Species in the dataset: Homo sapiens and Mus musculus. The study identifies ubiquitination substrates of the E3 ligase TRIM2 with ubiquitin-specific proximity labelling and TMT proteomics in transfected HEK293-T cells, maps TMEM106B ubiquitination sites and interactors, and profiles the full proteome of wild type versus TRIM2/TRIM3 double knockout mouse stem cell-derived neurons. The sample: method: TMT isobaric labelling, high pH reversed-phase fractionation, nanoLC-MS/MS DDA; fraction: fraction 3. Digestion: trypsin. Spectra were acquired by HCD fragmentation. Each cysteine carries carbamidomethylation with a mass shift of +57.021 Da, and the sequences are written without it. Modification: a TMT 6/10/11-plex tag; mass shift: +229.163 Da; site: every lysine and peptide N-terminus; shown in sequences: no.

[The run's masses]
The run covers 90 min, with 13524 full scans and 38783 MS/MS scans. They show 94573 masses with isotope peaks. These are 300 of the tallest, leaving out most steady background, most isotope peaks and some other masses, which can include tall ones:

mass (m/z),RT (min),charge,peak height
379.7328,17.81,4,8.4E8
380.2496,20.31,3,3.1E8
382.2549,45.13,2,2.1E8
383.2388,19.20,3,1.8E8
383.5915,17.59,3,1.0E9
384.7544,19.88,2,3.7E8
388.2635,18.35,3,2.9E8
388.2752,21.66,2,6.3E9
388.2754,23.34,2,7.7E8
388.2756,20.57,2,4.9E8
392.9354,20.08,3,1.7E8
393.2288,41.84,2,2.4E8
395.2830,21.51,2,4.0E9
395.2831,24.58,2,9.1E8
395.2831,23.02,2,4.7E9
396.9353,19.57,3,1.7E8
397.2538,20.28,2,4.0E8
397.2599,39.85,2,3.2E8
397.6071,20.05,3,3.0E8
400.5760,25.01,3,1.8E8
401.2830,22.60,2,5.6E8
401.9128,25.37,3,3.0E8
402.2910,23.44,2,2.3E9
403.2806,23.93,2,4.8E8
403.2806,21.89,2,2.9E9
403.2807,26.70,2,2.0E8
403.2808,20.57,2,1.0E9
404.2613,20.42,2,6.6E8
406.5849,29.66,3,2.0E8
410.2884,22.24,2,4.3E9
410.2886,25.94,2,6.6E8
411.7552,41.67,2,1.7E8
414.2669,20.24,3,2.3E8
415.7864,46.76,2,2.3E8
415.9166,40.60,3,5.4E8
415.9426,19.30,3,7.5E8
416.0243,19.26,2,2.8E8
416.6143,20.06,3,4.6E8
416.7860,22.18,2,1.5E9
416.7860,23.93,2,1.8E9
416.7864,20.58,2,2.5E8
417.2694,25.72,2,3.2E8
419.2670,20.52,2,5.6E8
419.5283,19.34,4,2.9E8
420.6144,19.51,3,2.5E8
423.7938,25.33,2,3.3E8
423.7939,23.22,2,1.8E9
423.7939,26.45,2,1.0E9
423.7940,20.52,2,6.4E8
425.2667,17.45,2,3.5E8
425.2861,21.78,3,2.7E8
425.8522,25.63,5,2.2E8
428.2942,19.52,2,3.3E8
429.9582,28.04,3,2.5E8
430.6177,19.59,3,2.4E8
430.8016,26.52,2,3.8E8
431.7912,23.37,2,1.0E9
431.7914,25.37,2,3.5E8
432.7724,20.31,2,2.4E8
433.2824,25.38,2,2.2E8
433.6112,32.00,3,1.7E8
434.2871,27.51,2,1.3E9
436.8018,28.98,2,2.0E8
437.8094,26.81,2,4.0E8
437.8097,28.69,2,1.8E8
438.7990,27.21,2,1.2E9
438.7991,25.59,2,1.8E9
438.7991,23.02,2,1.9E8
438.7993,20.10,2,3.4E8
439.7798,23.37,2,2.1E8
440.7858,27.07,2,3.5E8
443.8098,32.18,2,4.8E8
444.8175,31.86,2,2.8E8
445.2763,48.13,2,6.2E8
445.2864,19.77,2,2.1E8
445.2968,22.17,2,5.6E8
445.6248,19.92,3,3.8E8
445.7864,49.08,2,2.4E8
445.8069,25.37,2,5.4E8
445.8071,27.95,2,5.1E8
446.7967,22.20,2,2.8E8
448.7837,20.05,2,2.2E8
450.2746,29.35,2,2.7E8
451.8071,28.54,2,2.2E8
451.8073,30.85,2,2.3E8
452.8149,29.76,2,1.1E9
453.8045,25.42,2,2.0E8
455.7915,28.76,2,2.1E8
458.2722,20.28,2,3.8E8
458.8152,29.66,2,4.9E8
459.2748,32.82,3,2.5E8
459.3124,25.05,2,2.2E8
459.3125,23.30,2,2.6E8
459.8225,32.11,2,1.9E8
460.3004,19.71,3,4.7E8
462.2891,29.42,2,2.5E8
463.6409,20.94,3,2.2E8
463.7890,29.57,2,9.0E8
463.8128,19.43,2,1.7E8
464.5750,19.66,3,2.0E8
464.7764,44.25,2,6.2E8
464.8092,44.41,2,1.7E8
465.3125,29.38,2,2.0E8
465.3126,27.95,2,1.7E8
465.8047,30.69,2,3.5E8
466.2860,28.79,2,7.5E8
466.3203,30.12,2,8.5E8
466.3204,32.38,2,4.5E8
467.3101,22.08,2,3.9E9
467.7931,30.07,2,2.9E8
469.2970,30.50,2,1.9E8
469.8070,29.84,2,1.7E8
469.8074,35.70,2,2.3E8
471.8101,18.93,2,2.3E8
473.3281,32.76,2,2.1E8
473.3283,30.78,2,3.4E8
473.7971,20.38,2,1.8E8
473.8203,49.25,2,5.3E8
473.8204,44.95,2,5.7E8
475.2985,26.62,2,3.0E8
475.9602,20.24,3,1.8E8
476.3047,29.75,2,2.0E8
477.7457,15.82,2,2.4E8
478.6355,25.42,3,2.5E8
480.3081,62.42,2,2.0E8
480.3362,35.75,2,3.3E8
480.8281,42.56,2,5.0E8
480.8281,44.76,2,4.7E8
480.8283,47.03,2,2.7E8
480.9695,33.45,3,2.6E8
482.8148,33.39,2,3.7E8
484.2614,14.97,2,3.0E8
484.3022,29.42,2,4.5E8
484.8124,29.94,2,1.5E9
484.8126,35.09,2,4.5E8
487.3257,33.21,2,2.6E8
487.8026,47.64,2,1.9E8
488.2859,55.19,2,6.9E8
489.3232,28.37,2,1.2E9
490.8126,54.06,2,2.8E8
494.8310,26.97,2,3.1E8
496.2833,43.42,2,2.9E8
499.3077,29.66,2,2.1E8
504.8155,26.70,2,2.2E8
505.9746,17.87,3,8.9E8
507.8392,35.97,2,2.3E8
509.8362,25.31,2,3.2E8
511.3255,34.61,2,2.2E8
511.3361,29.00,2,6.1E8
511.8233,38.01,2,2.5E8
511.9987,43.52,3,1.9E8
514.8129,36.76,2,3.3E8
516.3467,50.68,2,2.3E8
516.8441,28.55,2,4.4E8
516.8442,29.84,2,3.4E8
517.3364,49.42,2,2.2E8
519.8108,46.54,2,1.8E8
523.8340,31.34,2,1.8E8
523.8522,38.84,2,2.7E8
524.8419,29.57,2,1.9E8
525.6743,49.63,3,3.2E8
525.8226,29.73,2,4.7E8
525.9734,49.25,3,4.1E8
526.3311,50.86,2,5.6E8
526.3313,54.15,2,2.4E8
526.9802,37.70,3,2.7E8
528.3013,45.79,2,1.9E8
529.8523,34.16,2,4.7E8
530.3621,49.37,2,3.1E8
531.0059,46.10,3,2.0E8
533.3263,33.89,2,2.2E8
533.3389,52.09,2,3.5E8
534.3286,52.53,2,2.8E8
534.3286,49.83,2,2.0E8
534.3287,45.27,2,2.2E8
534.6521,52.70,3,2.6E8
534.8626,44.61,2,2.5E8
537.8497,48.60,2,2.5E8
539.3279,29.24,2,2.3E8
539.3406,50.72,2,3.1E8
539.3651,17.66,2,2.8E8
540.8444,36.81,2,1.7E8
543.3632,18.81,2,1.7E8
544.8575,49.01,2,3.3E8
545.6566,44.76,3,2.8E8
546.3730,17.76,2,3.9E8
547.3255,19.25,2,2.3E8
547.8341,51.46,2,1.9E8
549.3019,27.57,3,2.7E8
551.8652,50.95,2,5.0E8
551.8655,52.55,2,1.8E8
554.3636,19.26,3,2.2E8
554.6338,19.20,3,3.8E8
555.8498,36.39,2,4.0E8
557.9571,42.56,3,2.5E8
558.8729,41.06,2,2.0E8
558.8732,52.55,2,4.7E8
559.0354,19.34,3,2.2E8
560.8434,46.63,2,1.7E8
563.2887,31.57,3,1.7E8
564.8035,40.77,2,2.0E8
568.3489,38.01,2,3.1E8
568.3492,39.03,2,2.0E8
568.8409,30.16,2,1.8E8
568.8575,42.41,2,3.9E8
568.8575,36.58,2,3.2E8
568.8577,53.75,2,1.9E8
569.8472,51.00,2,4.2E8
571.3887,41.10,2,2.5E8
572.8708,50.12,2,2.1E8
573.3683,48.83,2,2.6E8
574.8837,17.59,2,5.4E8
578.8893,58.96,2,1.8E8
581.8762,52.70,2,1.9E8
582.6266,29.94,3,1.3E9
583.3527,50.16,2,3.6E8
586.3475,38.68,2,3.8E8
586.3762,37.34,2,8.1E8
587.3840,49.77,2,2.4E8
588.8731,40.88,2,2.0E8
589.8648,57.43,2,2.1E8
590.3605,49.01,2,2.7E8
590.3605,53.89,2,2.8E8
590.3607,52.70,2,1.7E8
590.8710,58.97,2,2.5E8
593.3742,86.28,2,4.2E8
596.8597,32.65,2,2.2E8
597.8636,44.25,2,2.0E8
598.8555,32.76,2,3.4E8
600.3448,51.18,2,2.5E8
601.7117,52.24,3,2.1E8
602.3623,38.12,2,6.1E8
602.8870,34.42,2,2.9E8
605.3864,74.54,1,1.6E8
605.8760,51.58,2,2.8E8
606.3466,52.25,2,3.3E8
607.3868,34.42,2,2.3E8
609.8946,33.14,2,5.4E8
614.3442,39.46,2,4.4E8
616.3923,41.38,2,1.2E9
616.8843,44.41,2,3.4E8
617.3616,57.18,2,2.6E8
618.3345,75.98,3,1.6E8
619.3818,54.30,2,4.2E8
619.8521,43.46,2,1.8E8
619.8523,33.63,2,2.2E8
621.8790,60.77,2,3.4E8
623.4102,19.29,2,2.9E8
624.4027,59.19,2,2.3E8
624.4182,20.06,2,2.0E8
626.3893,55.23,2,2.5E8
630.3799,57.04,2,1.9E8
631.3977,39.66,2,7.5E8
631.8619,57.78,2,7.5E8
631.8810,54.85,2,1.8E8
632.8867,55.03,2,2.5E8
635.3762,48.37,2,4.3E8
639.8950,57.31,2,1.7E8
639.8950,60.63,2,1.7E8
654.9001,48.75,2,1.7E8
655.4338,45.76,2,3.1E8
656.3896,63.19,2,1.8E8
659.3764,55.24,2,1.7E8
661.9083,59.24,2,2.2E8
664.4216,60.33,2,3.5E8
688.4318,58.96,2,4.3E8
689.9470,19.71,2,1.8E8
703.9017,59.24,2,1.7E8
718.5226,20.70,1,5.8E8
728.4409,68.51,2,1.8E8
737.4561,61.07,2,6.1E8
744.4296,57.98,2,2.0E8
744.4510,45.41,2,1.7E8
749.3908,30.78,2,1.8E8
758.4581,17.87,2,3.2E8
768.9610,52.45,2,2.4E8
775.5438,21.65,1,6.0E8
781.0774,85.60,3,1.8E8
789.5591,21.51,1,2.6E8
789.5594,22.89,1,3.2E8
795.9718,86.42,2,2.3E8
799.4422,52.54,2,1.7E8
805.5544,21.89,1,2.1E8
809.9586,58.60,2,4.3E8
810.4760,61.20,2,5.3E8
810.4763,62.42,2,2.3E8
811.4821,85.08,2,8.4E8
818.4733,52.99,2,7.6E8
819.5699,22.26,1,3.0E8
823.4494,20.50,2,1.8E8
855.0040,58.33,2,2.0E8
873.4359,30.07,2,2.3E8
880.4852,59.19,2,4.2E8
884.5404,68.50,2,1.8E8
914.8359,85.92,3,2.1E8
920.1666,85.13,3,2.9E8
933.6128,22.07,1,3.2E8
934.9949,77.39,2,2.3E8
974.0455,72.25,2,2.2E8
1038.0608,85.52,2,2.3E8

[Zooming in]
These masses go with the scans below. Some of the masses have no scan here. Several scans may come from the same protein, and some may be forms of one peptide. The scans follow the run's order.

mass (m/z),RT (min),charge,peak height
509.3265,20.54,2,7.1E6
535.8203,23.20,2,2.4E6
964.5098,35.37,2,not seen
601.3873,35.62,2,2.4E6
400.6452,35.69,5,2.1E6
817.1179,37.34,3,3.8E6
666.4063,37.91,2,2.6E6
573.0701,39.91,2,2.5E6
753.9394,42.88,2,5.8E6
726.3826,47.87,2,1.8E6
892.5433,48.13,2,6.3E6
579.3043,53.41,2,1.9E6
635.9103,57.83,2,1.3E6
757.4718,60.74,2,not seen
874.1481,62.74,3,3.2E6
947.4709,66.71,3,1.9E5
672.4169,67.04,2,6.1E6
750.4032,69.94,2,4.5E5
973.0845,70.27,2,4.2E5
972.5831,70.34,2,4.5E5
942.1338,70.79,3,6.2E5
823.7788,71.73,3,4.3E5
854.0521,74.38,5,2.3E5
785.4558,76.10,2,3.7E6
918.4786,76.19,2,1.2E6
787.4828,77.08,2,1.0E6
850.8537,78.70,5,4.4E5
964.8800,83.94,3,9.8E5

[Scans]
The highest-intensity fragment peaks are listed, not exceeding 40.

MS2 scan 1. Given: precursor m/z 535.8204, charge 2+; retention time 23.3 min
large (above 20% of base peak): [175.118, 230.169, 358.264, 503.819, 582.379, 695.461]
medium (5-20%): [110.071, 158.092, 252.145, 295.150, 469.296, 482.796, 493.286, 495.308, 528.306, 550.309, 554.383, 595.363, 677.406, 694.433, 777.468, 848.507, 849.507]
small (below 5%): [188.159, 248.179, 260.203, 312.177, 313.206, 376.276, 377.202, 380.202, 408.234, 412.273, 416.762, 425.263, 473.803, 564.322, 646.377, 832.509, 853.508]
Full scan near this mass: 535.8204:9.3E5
Possible sequences:
- M(ox)VGIIHR (confidence 99%)
Ions assigned:
m/z 110.071: imm. H
m/z 158.092: y1-NH3
m/z 175.118: y1
m/z 230.169: whole tag
m/z 295.150: y2-NH3
m/z 312.177: y2
m/z 377.202: b1
m/z 408.234: y3-NH3
m/z 412.273: b2-CH4SO
m/z 425.263: y3
m/z 469.296: b3-CH4SO
m/z 503.819: parent-CH4SO^2+
m/z 582.379: b4-CH4SO
m/z 595.363: y5
m/z 646.377: b4
m/z 677.406: y6-NH3
m/z 694.433: y6
m/z 695.461: b5-CH4SO

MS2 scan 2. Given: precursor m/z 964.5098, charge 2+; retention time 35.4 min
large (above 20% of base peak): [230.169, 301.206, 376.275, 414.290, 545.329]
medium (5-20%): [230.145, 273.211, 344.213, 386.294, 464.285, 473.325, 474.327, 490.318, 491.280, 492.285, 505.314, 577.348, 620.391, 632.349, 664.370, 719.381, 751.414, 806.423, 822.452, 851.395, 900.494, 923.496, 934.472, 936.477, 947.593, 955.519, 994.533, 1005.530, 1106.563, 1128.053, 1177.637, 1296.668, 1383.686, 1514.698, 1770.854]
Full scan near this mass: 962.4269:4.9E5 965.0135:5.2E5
Possible sequences:
- ALMSSSQATASSSNK (confidence 99%)
Ions assigned:
m/z 230.169: whole tag
m/z 273.211: a1
m/z 301.206: b1
m/z 376.275: y1
m/z 386.294: a2
m/z 414.290: b2
m/z 490.318: y2
m/z 545.329: b3
m/z 577.348: y3
m/z 751.414: y5
m/z 806.423: b6
m/z 822.452: y6
m/z 923.496: y7
m/z 934.472: b7
m/z 994.533: y8
m/z 1005.530: b8
m/z 1106.563: b9
m/z 1296.668: y11
m/z 1383.686: y12

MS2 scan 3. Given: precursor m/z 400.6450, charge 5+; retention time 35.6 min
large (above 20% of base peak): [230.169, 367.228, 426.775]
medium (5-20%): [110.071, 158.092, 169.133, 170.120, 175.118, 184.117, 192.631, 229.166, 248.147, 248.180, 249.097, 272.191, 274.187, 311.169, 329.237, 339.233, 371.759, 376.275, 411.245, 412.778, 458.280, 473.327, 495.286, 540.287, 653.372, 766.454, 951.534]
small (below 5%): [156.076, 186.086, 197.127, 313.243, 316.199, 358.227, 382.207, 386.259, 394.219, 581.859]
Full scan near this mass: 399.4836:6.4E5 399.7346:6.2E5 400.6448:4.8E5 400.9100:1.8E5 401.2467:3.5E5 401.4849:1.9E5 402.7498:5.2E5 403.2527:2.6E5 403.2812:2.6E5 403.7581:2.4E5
Possible sequences:
- HQKPVNAIIEHVR (confidence 99%)
Ions assigned:
m/z 110.071: imm. H
m/z 158.092: y1-NH3
m/z 169.133: int PV-CO
m/z 175.118: y1
m/z 184.117: b1^2+
m/z 186.086: int NA
m/z 197.127: int PV
m/z 230.169: whole tag
m/z 248.147: b2^2+
m/z 274.187: y2
m/z 311.169: int PVN
m/z 339.233: a1
m/z 367.228: b1
m/z 382.207: int PVNA
m/z 394.219: y3-NH3
m/z 411.245: y3
m/z 426.775: b3^2+
m/z 495.286: b2
m/z 540.287: y4
m/z 581.859: b6^2+
m/z 653.372: y5
m/z 766.454: y6
m/z 951.534: y8

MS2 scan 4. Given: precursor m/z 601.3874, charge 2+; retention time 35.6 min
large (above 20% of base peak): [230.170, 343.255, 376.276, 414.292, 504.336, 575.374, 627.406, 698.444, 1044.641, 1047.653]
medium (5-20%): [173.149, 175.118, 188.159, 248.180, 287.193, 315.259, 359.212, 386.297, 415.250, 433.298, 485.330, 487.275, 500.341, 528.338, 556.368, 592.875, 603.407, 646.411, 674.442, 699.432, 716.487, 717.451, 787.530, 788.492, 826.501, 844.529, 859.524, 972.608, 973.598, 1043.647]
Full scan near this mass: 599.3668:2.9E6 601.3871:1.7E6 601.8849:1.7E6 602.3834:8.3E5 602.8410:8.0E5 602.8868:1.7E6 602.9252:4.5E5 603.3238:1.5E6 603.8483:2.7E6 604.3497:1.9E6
Possible sequences:
- GQLVAAGK (confidence 99%)
Ions assigned:
m/z 230.170: whole tag
m/z 287.193: b1
m/z 376.276: y1
m/z 415.250: b2
m/z 433.298: y2
m/z 500.341: a3
m/z 504.336: y3
m/z 528.338: b3
m/z 575.374: y4
m/z 592.875: parent-NH3^2+
m/z 627.406: b4
m/z 674.442: y5
m/z 698.444: b5
m/z 787.530: y6
m/z 826.501: b7

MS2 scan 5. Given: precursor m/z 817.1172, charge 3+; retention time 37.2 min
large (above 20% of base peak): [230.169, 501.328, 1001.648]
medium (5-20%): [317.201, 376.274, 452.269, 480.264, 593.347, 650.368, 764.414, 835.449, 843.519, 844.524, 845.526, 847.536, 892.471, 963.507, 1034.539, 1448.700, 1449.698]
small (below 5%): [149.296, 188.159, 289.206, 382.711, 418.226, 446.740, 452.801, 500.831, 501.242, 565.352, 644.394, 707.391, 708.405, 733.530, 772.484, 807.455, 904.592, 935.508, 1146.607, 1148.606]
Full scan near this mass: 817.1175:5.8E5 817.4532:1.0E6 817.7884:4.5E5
Possible sequences:
- SYLGGGAGAAGGGGADPGNKK (confidence 99%)
Ions assigned:
m/z 230.169: whole tag
m/z 289.206: a1
m/z 317.201: b1
m/z 376.274: y1
m/z 452.269: a2
m/z 452.801: y4^2+
m/z 480.264: b2
m/z 501.328: y5^2+
m/z 565.352: a3
m/z 593.347: b3
m/z 650.368: b4
m/z 707.391: b5
m/z 708.405: y11^2+
m/z 733.530: y2
m/z 764.414: b6
m/z 807.455: a7
m/z 835.449: b7
m/z 892.471: b8
m/z 904.592: y4
m/z 935.508: a9
m/z 963.507: b9
m/z 1001.648: y5
m/z 1034.539: b10
m/z 1448.700: b16
m/z 1449.698: b16 iso1

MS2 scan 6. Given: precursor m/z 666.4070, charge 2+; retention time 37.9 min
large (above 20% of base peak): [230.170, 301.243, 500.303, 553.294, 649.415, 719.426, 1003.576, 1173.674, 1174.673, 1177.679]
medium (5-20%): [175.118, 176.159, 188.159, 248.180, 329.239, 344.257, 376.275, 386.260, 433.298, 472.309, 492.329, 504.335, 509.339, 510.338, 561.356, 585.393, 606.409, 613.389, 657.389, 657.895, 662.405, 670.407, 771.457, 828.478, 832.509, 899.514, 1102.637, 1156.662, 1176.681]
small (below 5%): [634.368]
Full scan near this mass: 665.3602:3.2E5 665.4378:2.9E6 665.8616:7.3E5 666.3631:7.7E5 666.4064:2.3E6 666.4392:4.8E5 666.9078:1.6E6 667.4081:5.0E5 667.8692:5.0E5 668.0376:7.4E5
Possible sequences:
- VGNLGTGAGK (confidence 99%)
Ions assigned:
m/z 230.170: whole tag
m/z 301.243: a1
m/z 329.239: b1
m/z 376.275: y1
m/z 386.260: b2
m/z 433.298: y2
m/z 472.309: a3
m/z 500.303: b3
m/z 504.335: y3
m/z 561.356: y4
m/z 585.393: a4
m/z 613.389: b4
m/z 657.895: parent-NH3^2+
m/z 662.405: y5
m/z 670.407: b5
m/z 719.426: y6
m/z 771.457: b6
m/z 828.478: b7
m/z 832.509: y7
m/z 899.514: b8
m/z 1003.576: y9

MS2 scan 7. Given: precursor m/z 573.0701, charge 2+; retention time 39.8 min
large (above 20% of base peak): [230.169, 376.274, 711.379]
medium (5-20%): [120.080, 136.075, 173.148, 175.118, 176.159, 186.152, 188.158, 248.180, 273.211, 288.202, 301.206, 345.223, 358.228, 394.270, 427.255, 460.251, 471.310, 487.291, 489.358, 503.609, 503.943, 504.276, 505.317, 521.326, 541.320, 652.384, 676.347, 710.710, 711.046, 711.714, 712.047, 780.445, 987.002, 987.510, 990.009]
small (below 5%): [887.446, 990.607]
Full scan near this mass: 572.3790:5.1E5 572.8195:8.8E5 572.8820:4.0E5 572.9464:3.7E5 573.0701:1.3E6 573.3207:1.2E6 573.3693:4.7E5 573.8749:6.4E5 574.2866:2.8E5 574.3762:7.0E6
Possible sequences: no peptide assigned

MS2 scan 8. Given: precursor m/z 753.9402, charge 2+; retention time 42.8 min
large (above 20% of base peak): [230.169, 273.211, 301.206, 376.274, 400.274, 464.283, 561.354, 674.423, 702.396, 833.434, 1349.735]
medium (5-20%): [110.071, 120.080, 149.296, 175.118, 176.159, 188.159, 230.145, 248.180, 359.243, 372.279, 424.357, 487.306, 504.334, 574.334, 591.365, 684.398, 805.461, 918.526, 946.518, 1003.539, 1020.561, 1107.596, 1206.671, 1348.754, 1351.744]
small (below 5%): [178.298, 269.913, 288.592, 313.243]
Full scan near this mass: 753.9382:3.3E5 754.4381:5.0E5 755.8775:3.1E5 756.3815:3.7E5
Possible sequences:
- AVSSQMIGQK (confidence 99%)
Ions assigned:
m/z 230.169: whole tag
m/z 273.211: a1
m/z 301.206: b1
m/z 372.279: a2
m/z 376.274: y1
m/z 400.274: b2
m/z 487.306: b3
m/z 504.334: y2
m/z 561.354: y3
m/z 574.334: b4
m/z 702.396: b5
m/z 833.434: b6
m/z 918.526: a7
m/z 946.518: b7
m/z 1003.539: b8
m/z 1020.561: y7
m/z 1107.596: y8
m/z 1206.671: y9

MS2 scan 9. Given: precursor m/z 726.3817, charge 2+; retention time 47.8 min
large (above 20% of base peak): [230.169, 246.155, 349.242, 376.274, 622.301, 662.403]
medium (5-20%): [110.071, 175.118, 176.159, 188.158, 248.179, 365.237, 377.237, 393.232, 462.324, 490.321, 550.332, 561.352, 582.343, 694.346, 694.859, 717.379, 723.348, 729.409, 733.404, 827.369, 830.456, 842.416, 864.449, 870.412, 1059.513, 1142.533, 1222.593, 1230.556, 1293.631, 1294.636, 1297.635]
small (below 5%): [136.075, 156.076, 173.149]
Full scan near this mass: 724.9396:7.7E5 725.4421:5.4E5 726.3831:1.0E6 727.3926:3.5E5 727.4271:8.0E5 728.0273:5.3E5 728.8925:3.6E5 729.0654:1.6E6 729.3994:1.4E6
Possible sequences:
- TEAWLDNFAR (confidence 90%)
Ions assigned:
m/z 175.118: y1
m/z 230.169: whole tag
m/z 246.155: y2
m/z 393.232: y3
m/z 622.301: y5
m/z 717.379: b4
m/z 830.456: b5
m/z 1059.513: b7

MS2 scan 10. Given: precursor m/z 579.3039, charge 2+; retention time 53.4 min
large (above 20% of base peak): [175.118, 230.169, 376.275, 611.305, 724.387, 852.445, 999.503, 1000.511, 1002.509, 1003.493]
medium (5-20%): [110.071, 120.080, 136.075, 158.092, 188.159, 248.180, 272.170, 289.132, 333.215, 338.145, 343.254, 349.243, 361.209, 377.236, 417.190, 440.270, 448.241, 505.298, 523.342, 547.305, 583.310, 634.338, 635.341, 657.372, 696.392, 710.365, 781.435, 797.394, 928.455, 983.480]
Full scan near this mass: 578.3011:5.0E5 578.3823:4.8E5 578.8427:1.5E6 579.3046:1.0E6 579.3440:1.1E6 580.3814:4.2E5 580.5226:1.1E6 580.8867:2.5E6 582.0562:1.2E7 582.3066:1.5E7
Possible sequences:
- MSYLQMR (confidence 99%)
Ions assigned:
m/z 136.075: imm. Y
m/z 158.092: y1-NH3
m/z 175.118: y1
m/z 230.169: whole tag
m/z 289.132: y2-NH3
m/z 333.215: a1
m/z 361.209: b1
m/z 417.190: y3-NH3
m/z 448.241: b2
m/z 547.305: y4
m/z 583.310: a3
m/z 611.305: b3
m/z 696.392: a4
m/z 710.365: y5
m/z 724.387: b4
m/z 797.394: y6
m/z 852.445: b5
m/z 983.480: b6

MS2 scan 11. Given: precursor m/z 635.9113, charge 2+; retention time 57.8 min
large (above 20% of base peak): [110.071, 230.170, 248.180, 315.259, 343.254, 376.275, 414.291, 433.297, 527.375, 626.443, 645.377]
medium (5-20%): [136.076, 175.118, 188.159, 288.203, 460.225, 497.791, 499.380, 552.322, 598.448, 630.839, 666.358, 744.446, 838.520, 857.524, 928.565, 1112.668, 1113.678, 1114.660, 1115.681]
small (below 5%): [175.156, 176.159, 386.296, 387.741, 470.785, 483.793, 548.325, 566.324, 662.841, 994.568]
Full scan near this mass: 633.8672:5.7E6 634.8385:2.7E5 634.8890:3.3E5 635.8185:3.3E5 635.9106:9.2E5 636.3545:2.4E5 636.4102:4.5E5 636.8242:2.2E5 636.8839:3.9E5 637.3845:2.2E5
Possible sequences:
- IAIVPDGK (confidence 99%)
Ions assigned:
m/z 230.170: whole tag
m/z 315.259: a1
m/z 343.254: b1
m/z 376.275: y1
m/z 386.296: a2
m/z 414.291: b2
m/z 433.297: y2
m/z 499.380: a3
m/z 527.375: b3
m/z 548.325: y3
m/z 598.448: a4
m/z 626.443: b4
m/z 645.377: y4
m/z 744.446: y5
m/z 838.520: b6
m/z 857.524: y6
m/z 928.565: y7

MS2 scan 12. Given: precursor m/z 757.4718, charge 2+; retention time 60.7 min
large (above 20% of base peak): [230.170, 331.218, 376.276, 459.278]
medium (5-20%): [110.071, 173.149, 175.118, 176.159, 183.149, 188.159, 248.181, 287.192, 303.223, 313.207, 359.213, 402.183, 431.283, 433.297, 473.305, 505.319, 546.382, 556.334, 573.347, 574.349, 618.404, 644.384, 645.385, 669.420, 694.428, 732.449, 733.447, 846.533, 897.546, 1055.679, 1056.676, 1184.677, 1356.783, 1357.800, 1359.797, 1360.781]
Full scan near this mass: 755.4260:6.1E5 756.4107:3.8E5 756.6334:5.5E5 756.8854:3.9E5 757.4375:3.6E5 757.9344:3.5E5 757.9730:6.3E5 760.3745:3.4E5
Possible sequences:
- TQPILNLEK (confidence 99%)
Ions assigned:
m/z 230.170: whole tag
m/z 303.223: a1
m/z 331.218: b1
m/z 376.276: y1
m/z 431.283: a2
m/z 459.278: b2
m/z 505.319: y2
m/z 556.334: b3
m/z 618.404: y3
m/z 669.420: b4
m/z 732.449: y4
m/z 1055.679: y7

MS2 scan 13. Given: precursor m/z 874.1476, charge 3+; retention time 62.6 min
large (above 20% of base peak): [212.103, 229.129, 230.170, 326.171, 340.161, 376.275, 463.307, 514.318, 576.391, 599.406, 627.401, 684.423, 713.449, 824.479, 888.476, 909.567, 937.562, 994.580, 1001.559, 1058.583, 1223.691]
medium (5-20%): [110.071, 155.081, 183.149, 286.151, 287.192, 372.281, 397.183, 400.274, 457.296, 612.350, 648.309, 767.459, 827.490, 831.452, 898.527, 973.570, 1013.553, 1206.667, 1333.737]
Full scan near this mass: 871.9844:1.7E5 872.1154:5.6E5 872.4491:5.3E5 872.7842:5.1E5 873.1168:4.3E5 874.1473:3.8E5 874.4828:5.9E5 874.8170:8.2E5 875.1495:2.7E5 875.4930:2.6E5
Possible sequences:
- GLGGIGM(ox)GLGPGGQPIDANHLSK (confidence 99%)
Ions assigned:
m/z 110.071: imm. H
m/z 155.081: int GP
m/z 212.103: int GPG
m/z 230.170: whole tag
m/z 287.192: b1
m/z 326.171: int PID
m/z 340.161: int PGGQ
m/z 372.281: a2
m/z 376.275: y1
m/z 400.274: b2
m/z 457.296: b3
m/z 463.307: y2
m/z 514.318: b4
m/z 576.391: y3
m/z 599.406: a5
m/z 612.350: y9^2+
m/z 627.401: b5
m/z 648.309: int PIDANH
m/z 684.423: b6
m/z 713.449: y4
m/z 767.459: b7-CH4SO
m/z 824.479: b8-CH4SO
m/z 827.490: y5
m/z 831.452: b7
m/z 888.476: b8
m/z 898.527: y6
m/z 937.562: b9-CH4SO
m/z 973.570: a9
m/z 994.580: b10-CH4SO
m/z 1001.559: b9
m/z 1013.553: y7
m/z 1058.583: b10
m/z 1206.667: y9-NH3
m/z 1223.691: y9
m/z 1333.737: y10-H2O

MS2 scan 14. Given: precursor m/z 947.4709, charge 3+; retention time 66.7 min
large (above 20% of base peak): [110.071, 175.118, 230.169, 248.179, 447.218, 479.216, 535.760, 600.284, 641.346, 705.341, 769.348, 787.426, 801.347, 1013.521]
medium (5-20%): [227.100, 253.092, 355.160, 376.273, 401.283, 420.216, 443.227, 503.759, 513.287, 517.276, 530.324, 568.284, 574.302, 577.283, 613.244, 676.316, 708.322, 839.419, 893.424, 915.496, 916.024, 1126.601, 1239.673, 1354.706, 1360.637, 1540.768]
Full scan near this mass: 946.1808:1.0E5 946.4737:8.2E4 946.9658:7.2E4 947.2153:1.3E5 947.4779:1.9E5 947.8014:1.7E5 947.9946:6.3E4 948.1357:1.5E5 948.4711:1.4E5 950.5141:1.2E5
Possible sequences:
- M(ox)AEQHDLETDADLLPEQEEIIR (confidence 90%)
Ions assigned:
m/z 110.071: imm. H
m/z 175.118: y1
m/z 227.100: int PE
m/z 230.169: whole tag
m/z 253.092: int HD
m/z 355.160: int PEQ
m/z 401.283: y3
m/z 479.216: b6^2+
m/z 513.287: b3-CH4SO
m/z 530.324: y4
m/z 535.760: b7^2+
m/z 577.283: b3
m/z 600.284: b8^2+
m/z 613.244: int PEQEE
m/z 641.346: y5-H2O
m/z 705.341: b4
m/z 708.322: b10^2+
m/z 787.426: y6
m/z 801.347: b12^2+
m/z 893.424: b6-CH4SO
m/z 1013.521: y8
m/z 1126.601: y9
m/z 1239.673: y10
m/z 1354.706: y11
m/z 1540.768: y13

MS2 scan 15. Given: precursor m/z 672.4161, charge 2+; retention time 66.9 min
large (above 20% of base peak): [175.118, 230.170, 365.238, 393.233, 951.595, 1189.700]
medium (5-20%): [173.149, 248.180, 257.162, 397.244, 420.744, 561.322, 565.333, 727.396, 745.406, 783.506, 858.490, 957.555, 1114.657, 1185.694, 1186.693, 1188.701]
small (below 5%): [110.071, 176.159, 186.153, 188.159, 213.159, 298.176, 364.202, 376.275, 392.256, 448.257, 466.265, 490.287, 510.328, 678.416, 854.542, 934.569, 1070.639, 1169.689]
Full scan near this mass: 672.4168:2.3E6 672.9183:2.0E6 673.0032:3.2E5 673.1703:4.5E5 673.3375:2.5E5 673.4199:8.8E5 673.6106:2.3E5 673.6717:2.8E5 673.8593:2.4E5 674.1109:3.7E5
Possible sequences:
- YPAPSLVIVR (confidence 99%)
Ions assigned:
m/z 175.118: y1
m/z 213.159: int LV
m/z 230.170: whole tag
m/z 257.162: y2-NH3
m/z 298.176: int PSL
m/z 365.238: a1
m/z 392.256: y7^2+
m/z 393.233: b1
m/z 397.244: int PSLV
m/z 466.265: int PAPSL
m/z 490.287: b2
m/z 510.328: int PSLVI
m/z 561.322: b3
m/z 565.333: int PAPSLV
m/z 727.396: b5-H2O
m/z 745.406: b5
m/z 783.506: y7
m/z 854.542: y8
m/z 858.490: b6
m/z 934.569: y9-NH3
m/z 951.595: y9
m/z 957.555: b7
m/z 1070.639: b8

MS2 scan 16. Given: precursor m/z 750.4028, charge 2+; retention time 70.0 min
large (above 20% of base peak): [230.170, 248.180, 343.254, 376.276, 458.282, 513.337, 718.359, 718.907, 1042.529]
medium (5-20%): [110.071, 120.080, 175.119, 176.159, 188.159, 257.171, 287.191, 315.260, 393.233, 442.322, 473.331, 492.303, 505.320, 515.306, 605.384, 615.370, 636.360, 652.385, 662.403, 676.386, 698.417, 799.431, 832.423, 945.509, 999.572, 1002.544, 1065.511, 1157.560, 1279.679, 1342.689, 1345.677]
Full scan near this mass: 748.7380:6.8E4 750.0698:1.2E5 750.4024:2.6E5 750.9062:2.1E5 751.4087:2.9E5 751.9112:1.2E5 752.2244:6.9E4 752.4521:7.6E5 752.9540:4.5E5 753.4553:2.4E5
Possible sequences:
- LN(deam)GWYMEK (confidence 99%)
Ions assigned:
m/z 230.170: whole tag
m/z 315.260: a1
m/z 343.254: b1
m/z 376.276: y1
m/z 458.282: b2
m/z 505.320: y2
m/z 515.306: b3
m/z 636.360: y3
m/z 799.431: y4
m/z 1042.529: y6
m/z 1157.560: y7

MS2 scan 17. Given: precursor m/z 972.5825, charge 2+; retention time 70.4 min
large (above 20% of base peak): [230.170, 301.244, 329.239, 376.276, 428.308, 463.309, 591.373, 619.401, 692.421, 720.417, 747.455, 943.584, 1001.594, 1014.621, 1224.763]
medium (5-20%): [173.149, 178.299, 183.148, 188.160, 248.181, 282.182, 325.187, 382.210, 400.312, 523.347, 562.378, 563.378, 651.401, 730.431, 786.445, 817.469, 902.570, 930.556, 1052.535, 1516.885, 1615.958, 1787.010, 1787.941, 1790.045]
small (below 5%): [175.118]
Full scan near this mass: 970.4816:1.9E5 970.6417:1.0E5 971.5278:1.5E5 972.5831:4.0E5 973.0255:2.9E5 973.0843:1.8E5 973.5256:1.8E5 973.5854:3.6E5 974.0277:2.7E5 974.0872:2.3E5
Possible sequences:
- VVYEPLAPVQGVSK (confidence 99%)
Ions assigned:
m/z 230.170: whole tag
m/z 282.182: int PLA
m/z 301.244: a1
m/z 325.187: int PVQ
m/z 329.239: b1
m/z 376.276: y1
m/z 382.210: int PVQG
m/z 400.312: a2
m/z 428.308: b2
m/z 463.309: y2
m/z 562.378: y3
m/z 563.378: a3
m/z 591.373: b3
m/z 619.401: y4
m/z 692.421: a4
m/z 720.417: b4
m/z 730.431: y5-NH3
m/z 747.455: y5
m/z 817.469: b5
m/z 930.556: b6
m/z 943.584: y7
m/z 1001.594: b7
m/z 1014.621: y8
m/z 1224.763: y10
m/z 1516.885: y12

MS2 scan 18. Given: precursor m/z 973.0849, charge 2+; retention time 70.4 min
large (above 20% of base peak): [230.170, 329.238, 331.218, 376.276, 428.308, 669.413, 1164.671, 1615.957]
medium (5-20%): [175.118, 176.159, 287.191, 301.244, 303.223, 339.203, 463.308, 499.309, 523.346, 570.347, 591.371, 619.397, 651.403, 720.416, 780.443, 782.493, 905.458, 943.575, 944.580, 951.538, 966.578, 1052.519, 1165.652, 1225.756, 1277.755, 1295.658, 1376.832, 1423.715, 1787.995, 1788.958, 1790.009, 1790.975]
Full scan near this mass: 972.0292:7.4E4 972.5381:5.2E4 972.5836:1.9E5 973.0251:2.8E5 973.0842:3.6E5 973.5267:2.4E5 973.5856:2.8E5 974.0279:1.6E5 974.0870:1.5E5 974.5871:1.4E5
Possible sequences:
- VVYEPLAPVQGVSK with an M+1 precursor (confidence 99%)
Ions assigned:
m/z 230.170: whole tag
m/z 301.244: a1
m/z 329.238: b1
m/z 376.276: y1
m/z 428.308: b2
m/z 463.308: y2
m/z 591.371: b3
m/z 619.397: y4
m/z 720.416: b4
m/z 943.575: y7
m/z 944.580: y7 iso1

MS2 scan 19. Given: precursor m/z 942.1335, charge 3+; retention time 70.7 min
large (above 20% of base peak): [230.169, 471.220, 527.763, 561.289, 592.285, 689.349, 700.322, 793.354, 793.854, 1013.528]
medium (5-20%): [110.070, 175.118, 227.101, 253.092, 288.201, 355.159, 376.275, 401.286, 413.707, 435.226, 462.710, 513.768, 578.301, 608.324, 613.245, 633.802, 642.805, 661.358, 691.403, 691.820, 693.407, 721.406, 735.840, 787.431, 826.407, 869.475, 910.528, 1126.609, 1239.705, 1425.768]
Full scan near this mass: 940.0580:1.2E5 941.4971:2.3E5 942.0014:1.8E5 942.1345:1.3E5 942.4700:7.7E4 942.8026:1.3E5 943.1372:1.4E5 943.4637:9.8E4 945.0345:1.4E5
Compared with scan 14, this peptide measures about 16.01 Da lighter. The peaks in common include scan 14's y1, y3, y6, y8 and y9. Moved by the same mass, divided by the ion's charge: that scan's b6^2+ to 471.220, b7^2+ to 527.763, b8^2+ to 592.285, b10^2+ to 700.322, b12^2+ to 793.354.
Possible sequences:
- MAEQHDLETDADLLPEQEEIIR (confidence 99%)
Ions assigned:
m/z 110.070: imm. H
m/z 175.118: y1
m/z 227.101: int PE
m/z 230.169: whole tag
m/z 253.092: int HD
m/z 288.201: y2
m/z 355.159: int PEQ
m/z 401.286: y3
m/z 413.707: b5^2+
m/z 462.710: b6-NH3^2+
m/z 471.220: b6^2+
m/z 527.763: b7^2+
m/z 561.289: b3
m/z 592.285: b8^2+
m/z 613.245: int PEQEE
m/z 633.802: b9-H2O^2+
m/z 642.805: b9^2+
m/z 689.349: b4
m/z 700.322: b10^2+
m/z 735.840: b11^2+
m/z 787.431: y6
m/z 793.354: b12^2+
m/z 793.854: b12^2+ iso1
m/z 826.407: b5
m/z 1013.528: y8
m/z 1126.609: y9
m/z 1239.705: y10
m/z 1425.768: y12

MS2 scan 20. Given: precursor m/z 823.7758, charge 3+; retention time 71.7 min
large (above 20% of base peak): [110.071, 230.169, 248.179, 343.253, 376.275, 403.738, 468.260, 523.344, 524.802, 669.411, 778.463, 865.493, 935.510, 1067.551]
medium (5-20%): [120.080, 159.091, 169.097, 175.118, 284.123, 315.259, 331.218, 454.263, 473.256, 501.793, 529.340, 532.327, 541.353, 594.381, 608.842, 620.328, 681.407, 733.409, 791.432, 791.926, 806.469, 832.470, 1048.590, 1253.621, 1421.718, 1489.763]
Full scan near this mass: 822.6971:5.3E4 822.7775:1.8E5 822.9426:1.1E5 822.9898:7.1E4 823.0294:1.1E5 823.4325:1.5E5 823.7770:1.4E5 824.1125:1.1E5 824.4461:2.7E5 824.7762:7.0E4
Possible sequences:
- TPLQHELPAWSDSPSAFK (confidence 99%)
Ions assigned:
m/z 110.071: imm. H
m/z 120.080: imm. F
m/z 159.091: imm. W
m/z 169.097: int PA
m/z 230.169: whole tag
m/z 331.218: b1
m/z 376.275: y1
m/z 403.738: b5^2+
m/z 468.260: b6^2+
m/z 523.344: y2
m/z 524.802: b7^2+
m/z 541.353: b3
m/z 594.381: y3
m/z 608.842: b9^2+
m/z 669.411: b4
m/z 681.407: y4
m/z 778.463: y5
m/z 806.469: b5
m/z 865.493: y6
m/z 935.510: b6
m/z 1048.590: b7
m/z 1067.551: y8
m/z 1253.621: y9
m/z 1421.718: y11

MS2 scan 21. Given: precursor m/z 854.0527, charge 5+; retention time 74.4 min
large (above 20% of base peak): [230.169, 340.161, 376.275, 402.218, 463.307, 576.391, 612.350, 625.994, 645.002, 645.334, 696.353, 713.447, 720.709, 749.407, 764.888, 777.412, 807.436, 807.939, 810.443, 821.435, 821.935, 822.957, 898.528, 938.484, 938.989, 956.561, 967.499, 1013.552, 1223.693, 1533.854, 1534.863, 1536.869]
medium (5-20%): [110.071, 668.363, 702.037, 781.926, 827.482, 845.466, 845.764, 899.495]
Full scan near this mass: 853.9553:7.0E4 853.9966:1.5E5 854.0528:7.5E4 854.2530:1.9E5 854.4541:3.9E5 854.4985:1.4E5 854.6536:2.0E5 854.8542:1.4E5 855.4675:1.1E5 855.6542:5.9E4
Relative to scan 13, the neutral mass is about 1645.81 Da heavier. Shared peaks include that scan's y1, y2, y3, y4, y6, y7, y9 and y9^2+.
Possible sequences:
- GDFFPPERPQQLPHGLGGIGM(ox)GLGPGGQPIDANHLSK (confidence 99%)
Ions assigned:
m/z 110.071: imm. H
m/z 230.169: whole tag
m/z 340.161: int PGGQ
m/z 376.275: y1
m/z 402.218: b2
m/z 463.307: y2
m/z 576.391: y3
m/z 612.350: y9^2+
m/z 625.994: b14^3+
m/z 645.002: b15^3+
m/z 645.334: b15^3+ iso1
m/z 668.363: a4
m/z 696.353: b4
m/z 713.447: y4
m/z 720.709: b18^3+
m/z 764.888: b11^2+
m/z 777.412: b20^3+
m/z 781.926: y13^2+
m/z 810.443: y14^2+
m/z 821.435: b12^2+
m/z 821.935: b12^2+ iso1
m/z 898.528: y6
m/z 938.484: b14^2+
m/z 938.989: b14^2+ iso1
m/z 1013.552: y7
m/z 1223.693: y9

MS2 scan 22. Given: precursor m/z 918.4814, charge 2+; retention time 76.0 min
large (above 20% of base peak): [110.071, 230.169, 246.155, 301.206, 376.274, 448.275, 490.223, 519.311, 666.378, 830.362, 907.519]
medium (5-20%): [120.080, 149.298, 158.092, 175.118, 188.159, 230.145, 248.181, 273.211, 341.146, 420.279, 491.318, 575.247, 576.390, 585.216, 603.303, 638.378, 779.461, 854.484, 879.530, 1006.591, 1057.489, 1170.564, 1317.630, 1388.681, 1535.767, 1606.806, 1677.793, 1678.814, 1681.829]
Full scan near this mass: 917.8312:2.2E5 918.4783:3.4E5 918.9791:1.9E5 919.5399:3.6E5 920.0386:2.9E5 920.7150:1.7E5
Possible sequences:
- AFAFIQVPQDEDAR (confidence 99%)
Ions assigned:
m/z 120.080: imm. F
m/z 158.092: y1-NH3
m/z 175.118: y1
m/z 230.169: whole tag
m/z 246.155: y2
m/z 273.211: a1
m/z 301.206: b1
m/z 341.146: int PQD
m/z 420.279: a2
m/z 448.275: b2
m/z 490.223: y4
m/z 491.318: a3
m/z 519.311: b3
m/z 585.216: int PQDED
m/z 666.378: b4
m/z 779.461: b5
m/z 830.362: y7
m/z 879.530: a6
m/z 907.519: b6
m/z 1006.591: b7
m/z 1057.489: y9
m/z 1170.564: y10
m/z 1317.630: y11
m/z 1388.681: y12

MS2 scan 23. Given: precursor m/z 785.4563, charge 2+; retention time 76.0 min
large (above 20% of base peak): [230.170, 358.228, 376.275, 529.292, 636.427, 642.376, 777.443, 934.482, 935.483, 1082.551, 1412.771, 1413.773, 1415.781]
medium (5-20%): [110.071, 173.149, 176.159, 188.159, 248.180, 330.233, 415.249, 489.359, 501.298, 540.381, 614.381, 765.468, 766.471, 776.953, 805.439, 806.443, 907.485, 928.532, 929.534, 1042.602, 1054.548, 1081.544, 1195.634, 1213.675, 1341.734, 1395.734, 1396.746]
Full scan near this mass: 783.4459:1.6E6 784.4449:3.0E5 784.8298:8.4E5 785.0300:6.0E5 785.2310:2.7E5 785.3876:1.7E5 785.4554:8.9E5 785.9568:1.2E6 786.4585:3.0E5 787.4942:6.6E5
Possible sequences:
- QGNLYEFLK (confidence 99%)
Ions assigned:
m/z 230.170: whole tag
m/z 330.233: a1
m/z 358.228: b1
m/z 376.275: y1
m/z 415.249: b2
m/z 489.359: y2
m/z 501.298: a3
m/z 529.292: b3
m/z 614.381: a4
m/z 636.427: y3
m/z 642.376: b4
m/z 765.468: y4
m/z 777.443: a5
m/z 805.439: b5
m/z 806.443: b5 iso1
m/z 928.532: y5
m/z 934.482: b6
m/z 1081.544: b7

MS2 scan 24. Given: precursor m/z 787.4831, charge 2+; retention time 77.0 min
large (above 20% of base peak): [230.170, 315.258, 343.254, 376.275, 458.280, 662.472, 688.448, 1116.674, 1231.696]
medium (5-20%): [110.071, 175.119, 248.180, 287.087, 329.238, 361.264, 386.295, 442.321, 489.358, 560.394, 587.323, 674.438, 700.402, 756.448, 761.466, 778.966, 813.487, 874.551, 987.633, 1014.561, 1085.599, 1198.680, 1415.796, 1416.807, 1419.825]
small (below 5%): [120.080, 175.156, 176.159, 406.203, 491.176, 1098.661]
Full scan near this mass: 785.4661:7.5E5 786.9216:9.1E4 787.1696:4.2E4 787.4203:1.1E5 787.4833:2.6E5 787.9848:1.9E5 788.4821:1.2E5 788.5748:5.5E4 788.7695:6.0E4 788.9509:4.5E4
Possible sequences:
- IN(deam)EILSNALK (confidence 99%)
Ions assigned:
m/z 230.170: whole tag
m/z 315.258: a1
m/z 343.254: b1
m/z 376.275: y1
m/z 458.280: b2
m/z 489.358: y2
m/z 560.394: y3
m/z 587.323: b3
m/z 674.438: y4
m/z 700.402: b4
m/z 761.466: y5
m/z 778.966: parent-NH3^2+
m/z 813.487: b5
m/z 874.551: y6
m/z 987.633: y7
m/z 1014.561: b7
m/z 1085.599: b8
m/z 1098.661: y8-H2O
m/z 1116.674: y8
m/z 1198.680: b9
m/z 1231.696: y9

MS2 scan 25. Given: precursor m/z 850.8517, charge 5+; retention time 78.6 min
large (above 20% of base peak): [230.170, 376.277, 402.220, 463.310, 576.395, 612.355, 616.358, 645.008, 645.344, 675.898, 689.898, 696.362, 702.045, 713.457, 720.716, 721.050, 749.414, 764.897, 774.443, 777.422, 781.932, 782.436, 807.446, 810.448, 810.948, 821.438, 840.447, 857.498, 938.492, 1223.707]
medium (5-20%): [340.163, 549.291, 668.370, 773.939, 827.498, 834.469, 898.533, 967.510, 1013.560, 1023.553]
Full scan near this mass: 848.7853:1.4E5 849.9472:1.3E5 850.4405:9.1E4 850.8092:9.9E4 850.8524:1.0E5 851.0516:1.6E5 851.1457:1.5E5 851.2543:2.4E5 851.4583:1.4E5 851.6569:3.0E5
Compared with scan 21, the neutral mass is about 16.01 Da lighter. Recurring here: scan 21's y3, y4, y6, y7, y9, y9^2+, y13^2+ and y14^2+.
Possible sequences:
- GDFFPPERPQQLPHGLGGIGMGLGPGGQPIDANHLSK (confidence 99%)
Ions assigned:
m/z 230.170: whole tag
m/z 340.163: int PGGQ
m/z 376.277: y1
m/z 402.220: b2
m/z 463.310: y2
m/z 549.291: b3
m/z 576.395: y3
m/z 612.355: y9^2+
m/z 645.008: b15^3+
m/z 645.344: b15^3+ iso1
m/z 696.362: b4
m/z 713.457: y4
m/z 720.716: b18^3+
m/z 721.050: b18^3+ iso1
m/z 764.897: b11^2+
m/z 777.422: b20^3+
m/z 781.932: y13^2+
m/z 782.436: y13^2+ iso1
m/z 810.448: y14^2+
m/z 810.948: y14^2+ iso1
m/z 821.438: b12^2+
m/z 827.498: y5
m/z 898.533: y6
m/z 938.492: b14^2+
m/z 1013.560: y7
m/z 1023.553: b16^2+
m/z 1223.707: y9

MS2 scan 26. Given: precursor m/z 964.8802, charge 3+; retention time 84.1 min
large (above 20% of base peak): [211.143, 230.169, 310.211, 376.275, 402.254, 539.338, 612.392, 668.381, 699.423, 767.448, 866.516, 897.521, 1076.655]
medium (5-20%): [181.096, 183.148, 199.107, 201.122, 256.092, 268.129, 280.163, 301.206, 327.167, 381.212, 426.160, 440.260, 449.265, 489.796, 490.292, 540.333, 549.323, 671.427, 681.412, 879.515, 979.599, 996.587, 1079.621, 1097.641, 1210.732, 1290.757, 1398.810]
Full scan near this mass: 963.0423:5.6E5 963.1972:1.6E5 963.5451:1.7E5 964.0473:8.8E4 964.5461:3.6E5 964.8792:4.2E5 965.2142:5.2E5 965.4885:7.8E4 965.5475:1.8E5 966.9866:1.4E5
Possible sequences:
- ATPLSPTVTLSM(ox)SADVPLVVEYK (confidence 90%)
Ions assigned:
m/z 181.096: int TP-H2O
m/z 183.148: int PL-CO
m/z 199.107: int TP
m/z 201.122: int LS
m/z 211.143: int PL
m/z 230.169: whole tag
m/z 301.206: b1
m/z 310.211: int VPL
m/z 376.275: y1
m/z 402.254: b2
m/z 539.338: y2
m/z 612.392: b4
m/z 668.381: y3
m/z 671.427: a5
m/z 681.412: b5-H2O
m/z 699.423: b5
m/z 767.448: y4
m/z 866.516: y5
m/z 879.515: b7-H2O
m/z 897.521: b7
m/z 979.599: y6
m/z 996.587: b8
m/z 1076.655: y7
m/z 1079.621: b9-H2O
m/z 1097.641: b9
m/z 1210.732: b10
m/z 1290.757: y9

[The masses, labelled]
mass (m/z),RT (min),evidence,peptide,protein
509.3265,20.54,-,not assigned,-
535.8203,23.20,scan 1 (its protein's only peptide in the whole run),M(ox)VGIIHR,Pbx3 (rests on one peptide)
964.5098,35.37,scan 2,ALMSSSQATASSSNK,Ecpas
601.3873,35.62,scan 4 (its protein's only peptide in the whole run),GQLVAAGK,Cd109 (rests on one peptide)
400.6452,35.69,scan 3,HQKPVNAIIEHVR,Snd1
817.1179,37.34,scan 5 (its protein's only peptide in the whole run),SYLGGGAGAAGGGGADPGNKK,Yy1 (rests on one peptide)
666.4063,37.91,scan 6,VGNLGTGAGK,Srsf7
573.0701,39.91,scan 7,not assigned,-
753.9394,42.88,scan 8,AVSSQMIGQK,Sucla2
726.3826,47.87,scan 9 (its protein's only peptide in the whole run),TEAWLDNFAR,DMD (rests on one peptide)
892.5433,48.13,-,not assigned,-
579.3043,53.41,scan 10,MSYLQMR,Tmem59
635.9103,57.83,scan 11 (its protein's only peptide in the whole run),IAIVPDGK,Gria4 (rests on one peptide)
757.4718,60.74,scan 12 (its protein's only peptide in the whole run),TQPILNLEK,Madd (rests on one peptide)
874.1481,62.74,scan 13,GLGGIGM(ox)GLGPGGQPIDANHLSK,Hnrnpm
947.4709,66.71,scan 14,M(ox)AEQHDLETDADLLPEQEEIIR,Ecpas
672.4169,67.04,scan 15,YPAPSLVIVR,Tmem59
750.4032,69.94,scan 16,LN(deam)GWYMEK,Ecpas
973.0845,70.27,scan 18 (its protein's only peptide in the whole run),VVYEPLAPVQGVSK with an M+1 precursor,Sdk1 (rests on one peptide)
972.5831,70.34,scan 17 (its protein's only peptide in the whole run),VVYEPLAPVQGVSK,Sdk1 (rests on one peptide)
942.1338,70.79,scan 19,MAEQHDLETDADLLPEQEEIIR,Ecpas
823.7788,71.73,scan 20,TPLQHELPAWSDSPSAFK,Nt5dc3
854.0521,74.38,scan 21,GDFFPPERPQQLPHGLGGIGM(ox)GLGPGGQPIDANHLSK,Hnrnpm
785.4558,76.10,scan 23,QGNLYEFLK,Nt5dc3
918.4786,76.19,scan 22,AFAFIQVPQDEDAR,Snd1
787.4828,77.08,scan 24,IN(deam)EILSNALK,Hnrnpm
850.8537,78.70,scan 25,GDFFPPERPQQLPHGLGGIGMGLGPGGQPIDANHLSK,Hnrnpm
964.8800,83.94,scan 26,ATPLSPTVTLSM(ox)SADVPLVVEYK,Pcna

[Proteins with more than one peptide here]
- Scans 2, 14, 16 and 19: 3 peptides of Proteasome adapter and scaffold protein ECM29 (Ecpas, Q6PDI5). These scans cover residues 627-641, 766-787 and 1438-1445 of its 1840 residues.
- Scans 3 and 22: 2 peptides of Staphylococcal nuclease domain-containing protein 1 (Snd1, Q78PY7). These scans cover residues 191-203 and 797-810 of its 910 residues.
- Scans 10 and 15: 2 peptides of Transmembrane protein 59 (Tmem59, Q9QY73). These scans cover residues 207-213 and 291-300 of its 323 residues.
- Scans 13, 21, 24 and 25: 3 peptides of Heterogeneous nuclear ribonucleoprotein M (Hnrnpm, Q9D0E1). These scans cover residues 285-321 and 371-380 of its 729 residues.
- Scans 20 and 23: 2 peptides of 5'-nucleotidase domain-containing protein 3 (Nt5dc3, Q3UHB1). These scans cover residues 365-373 and 519-536 of its 546 residues.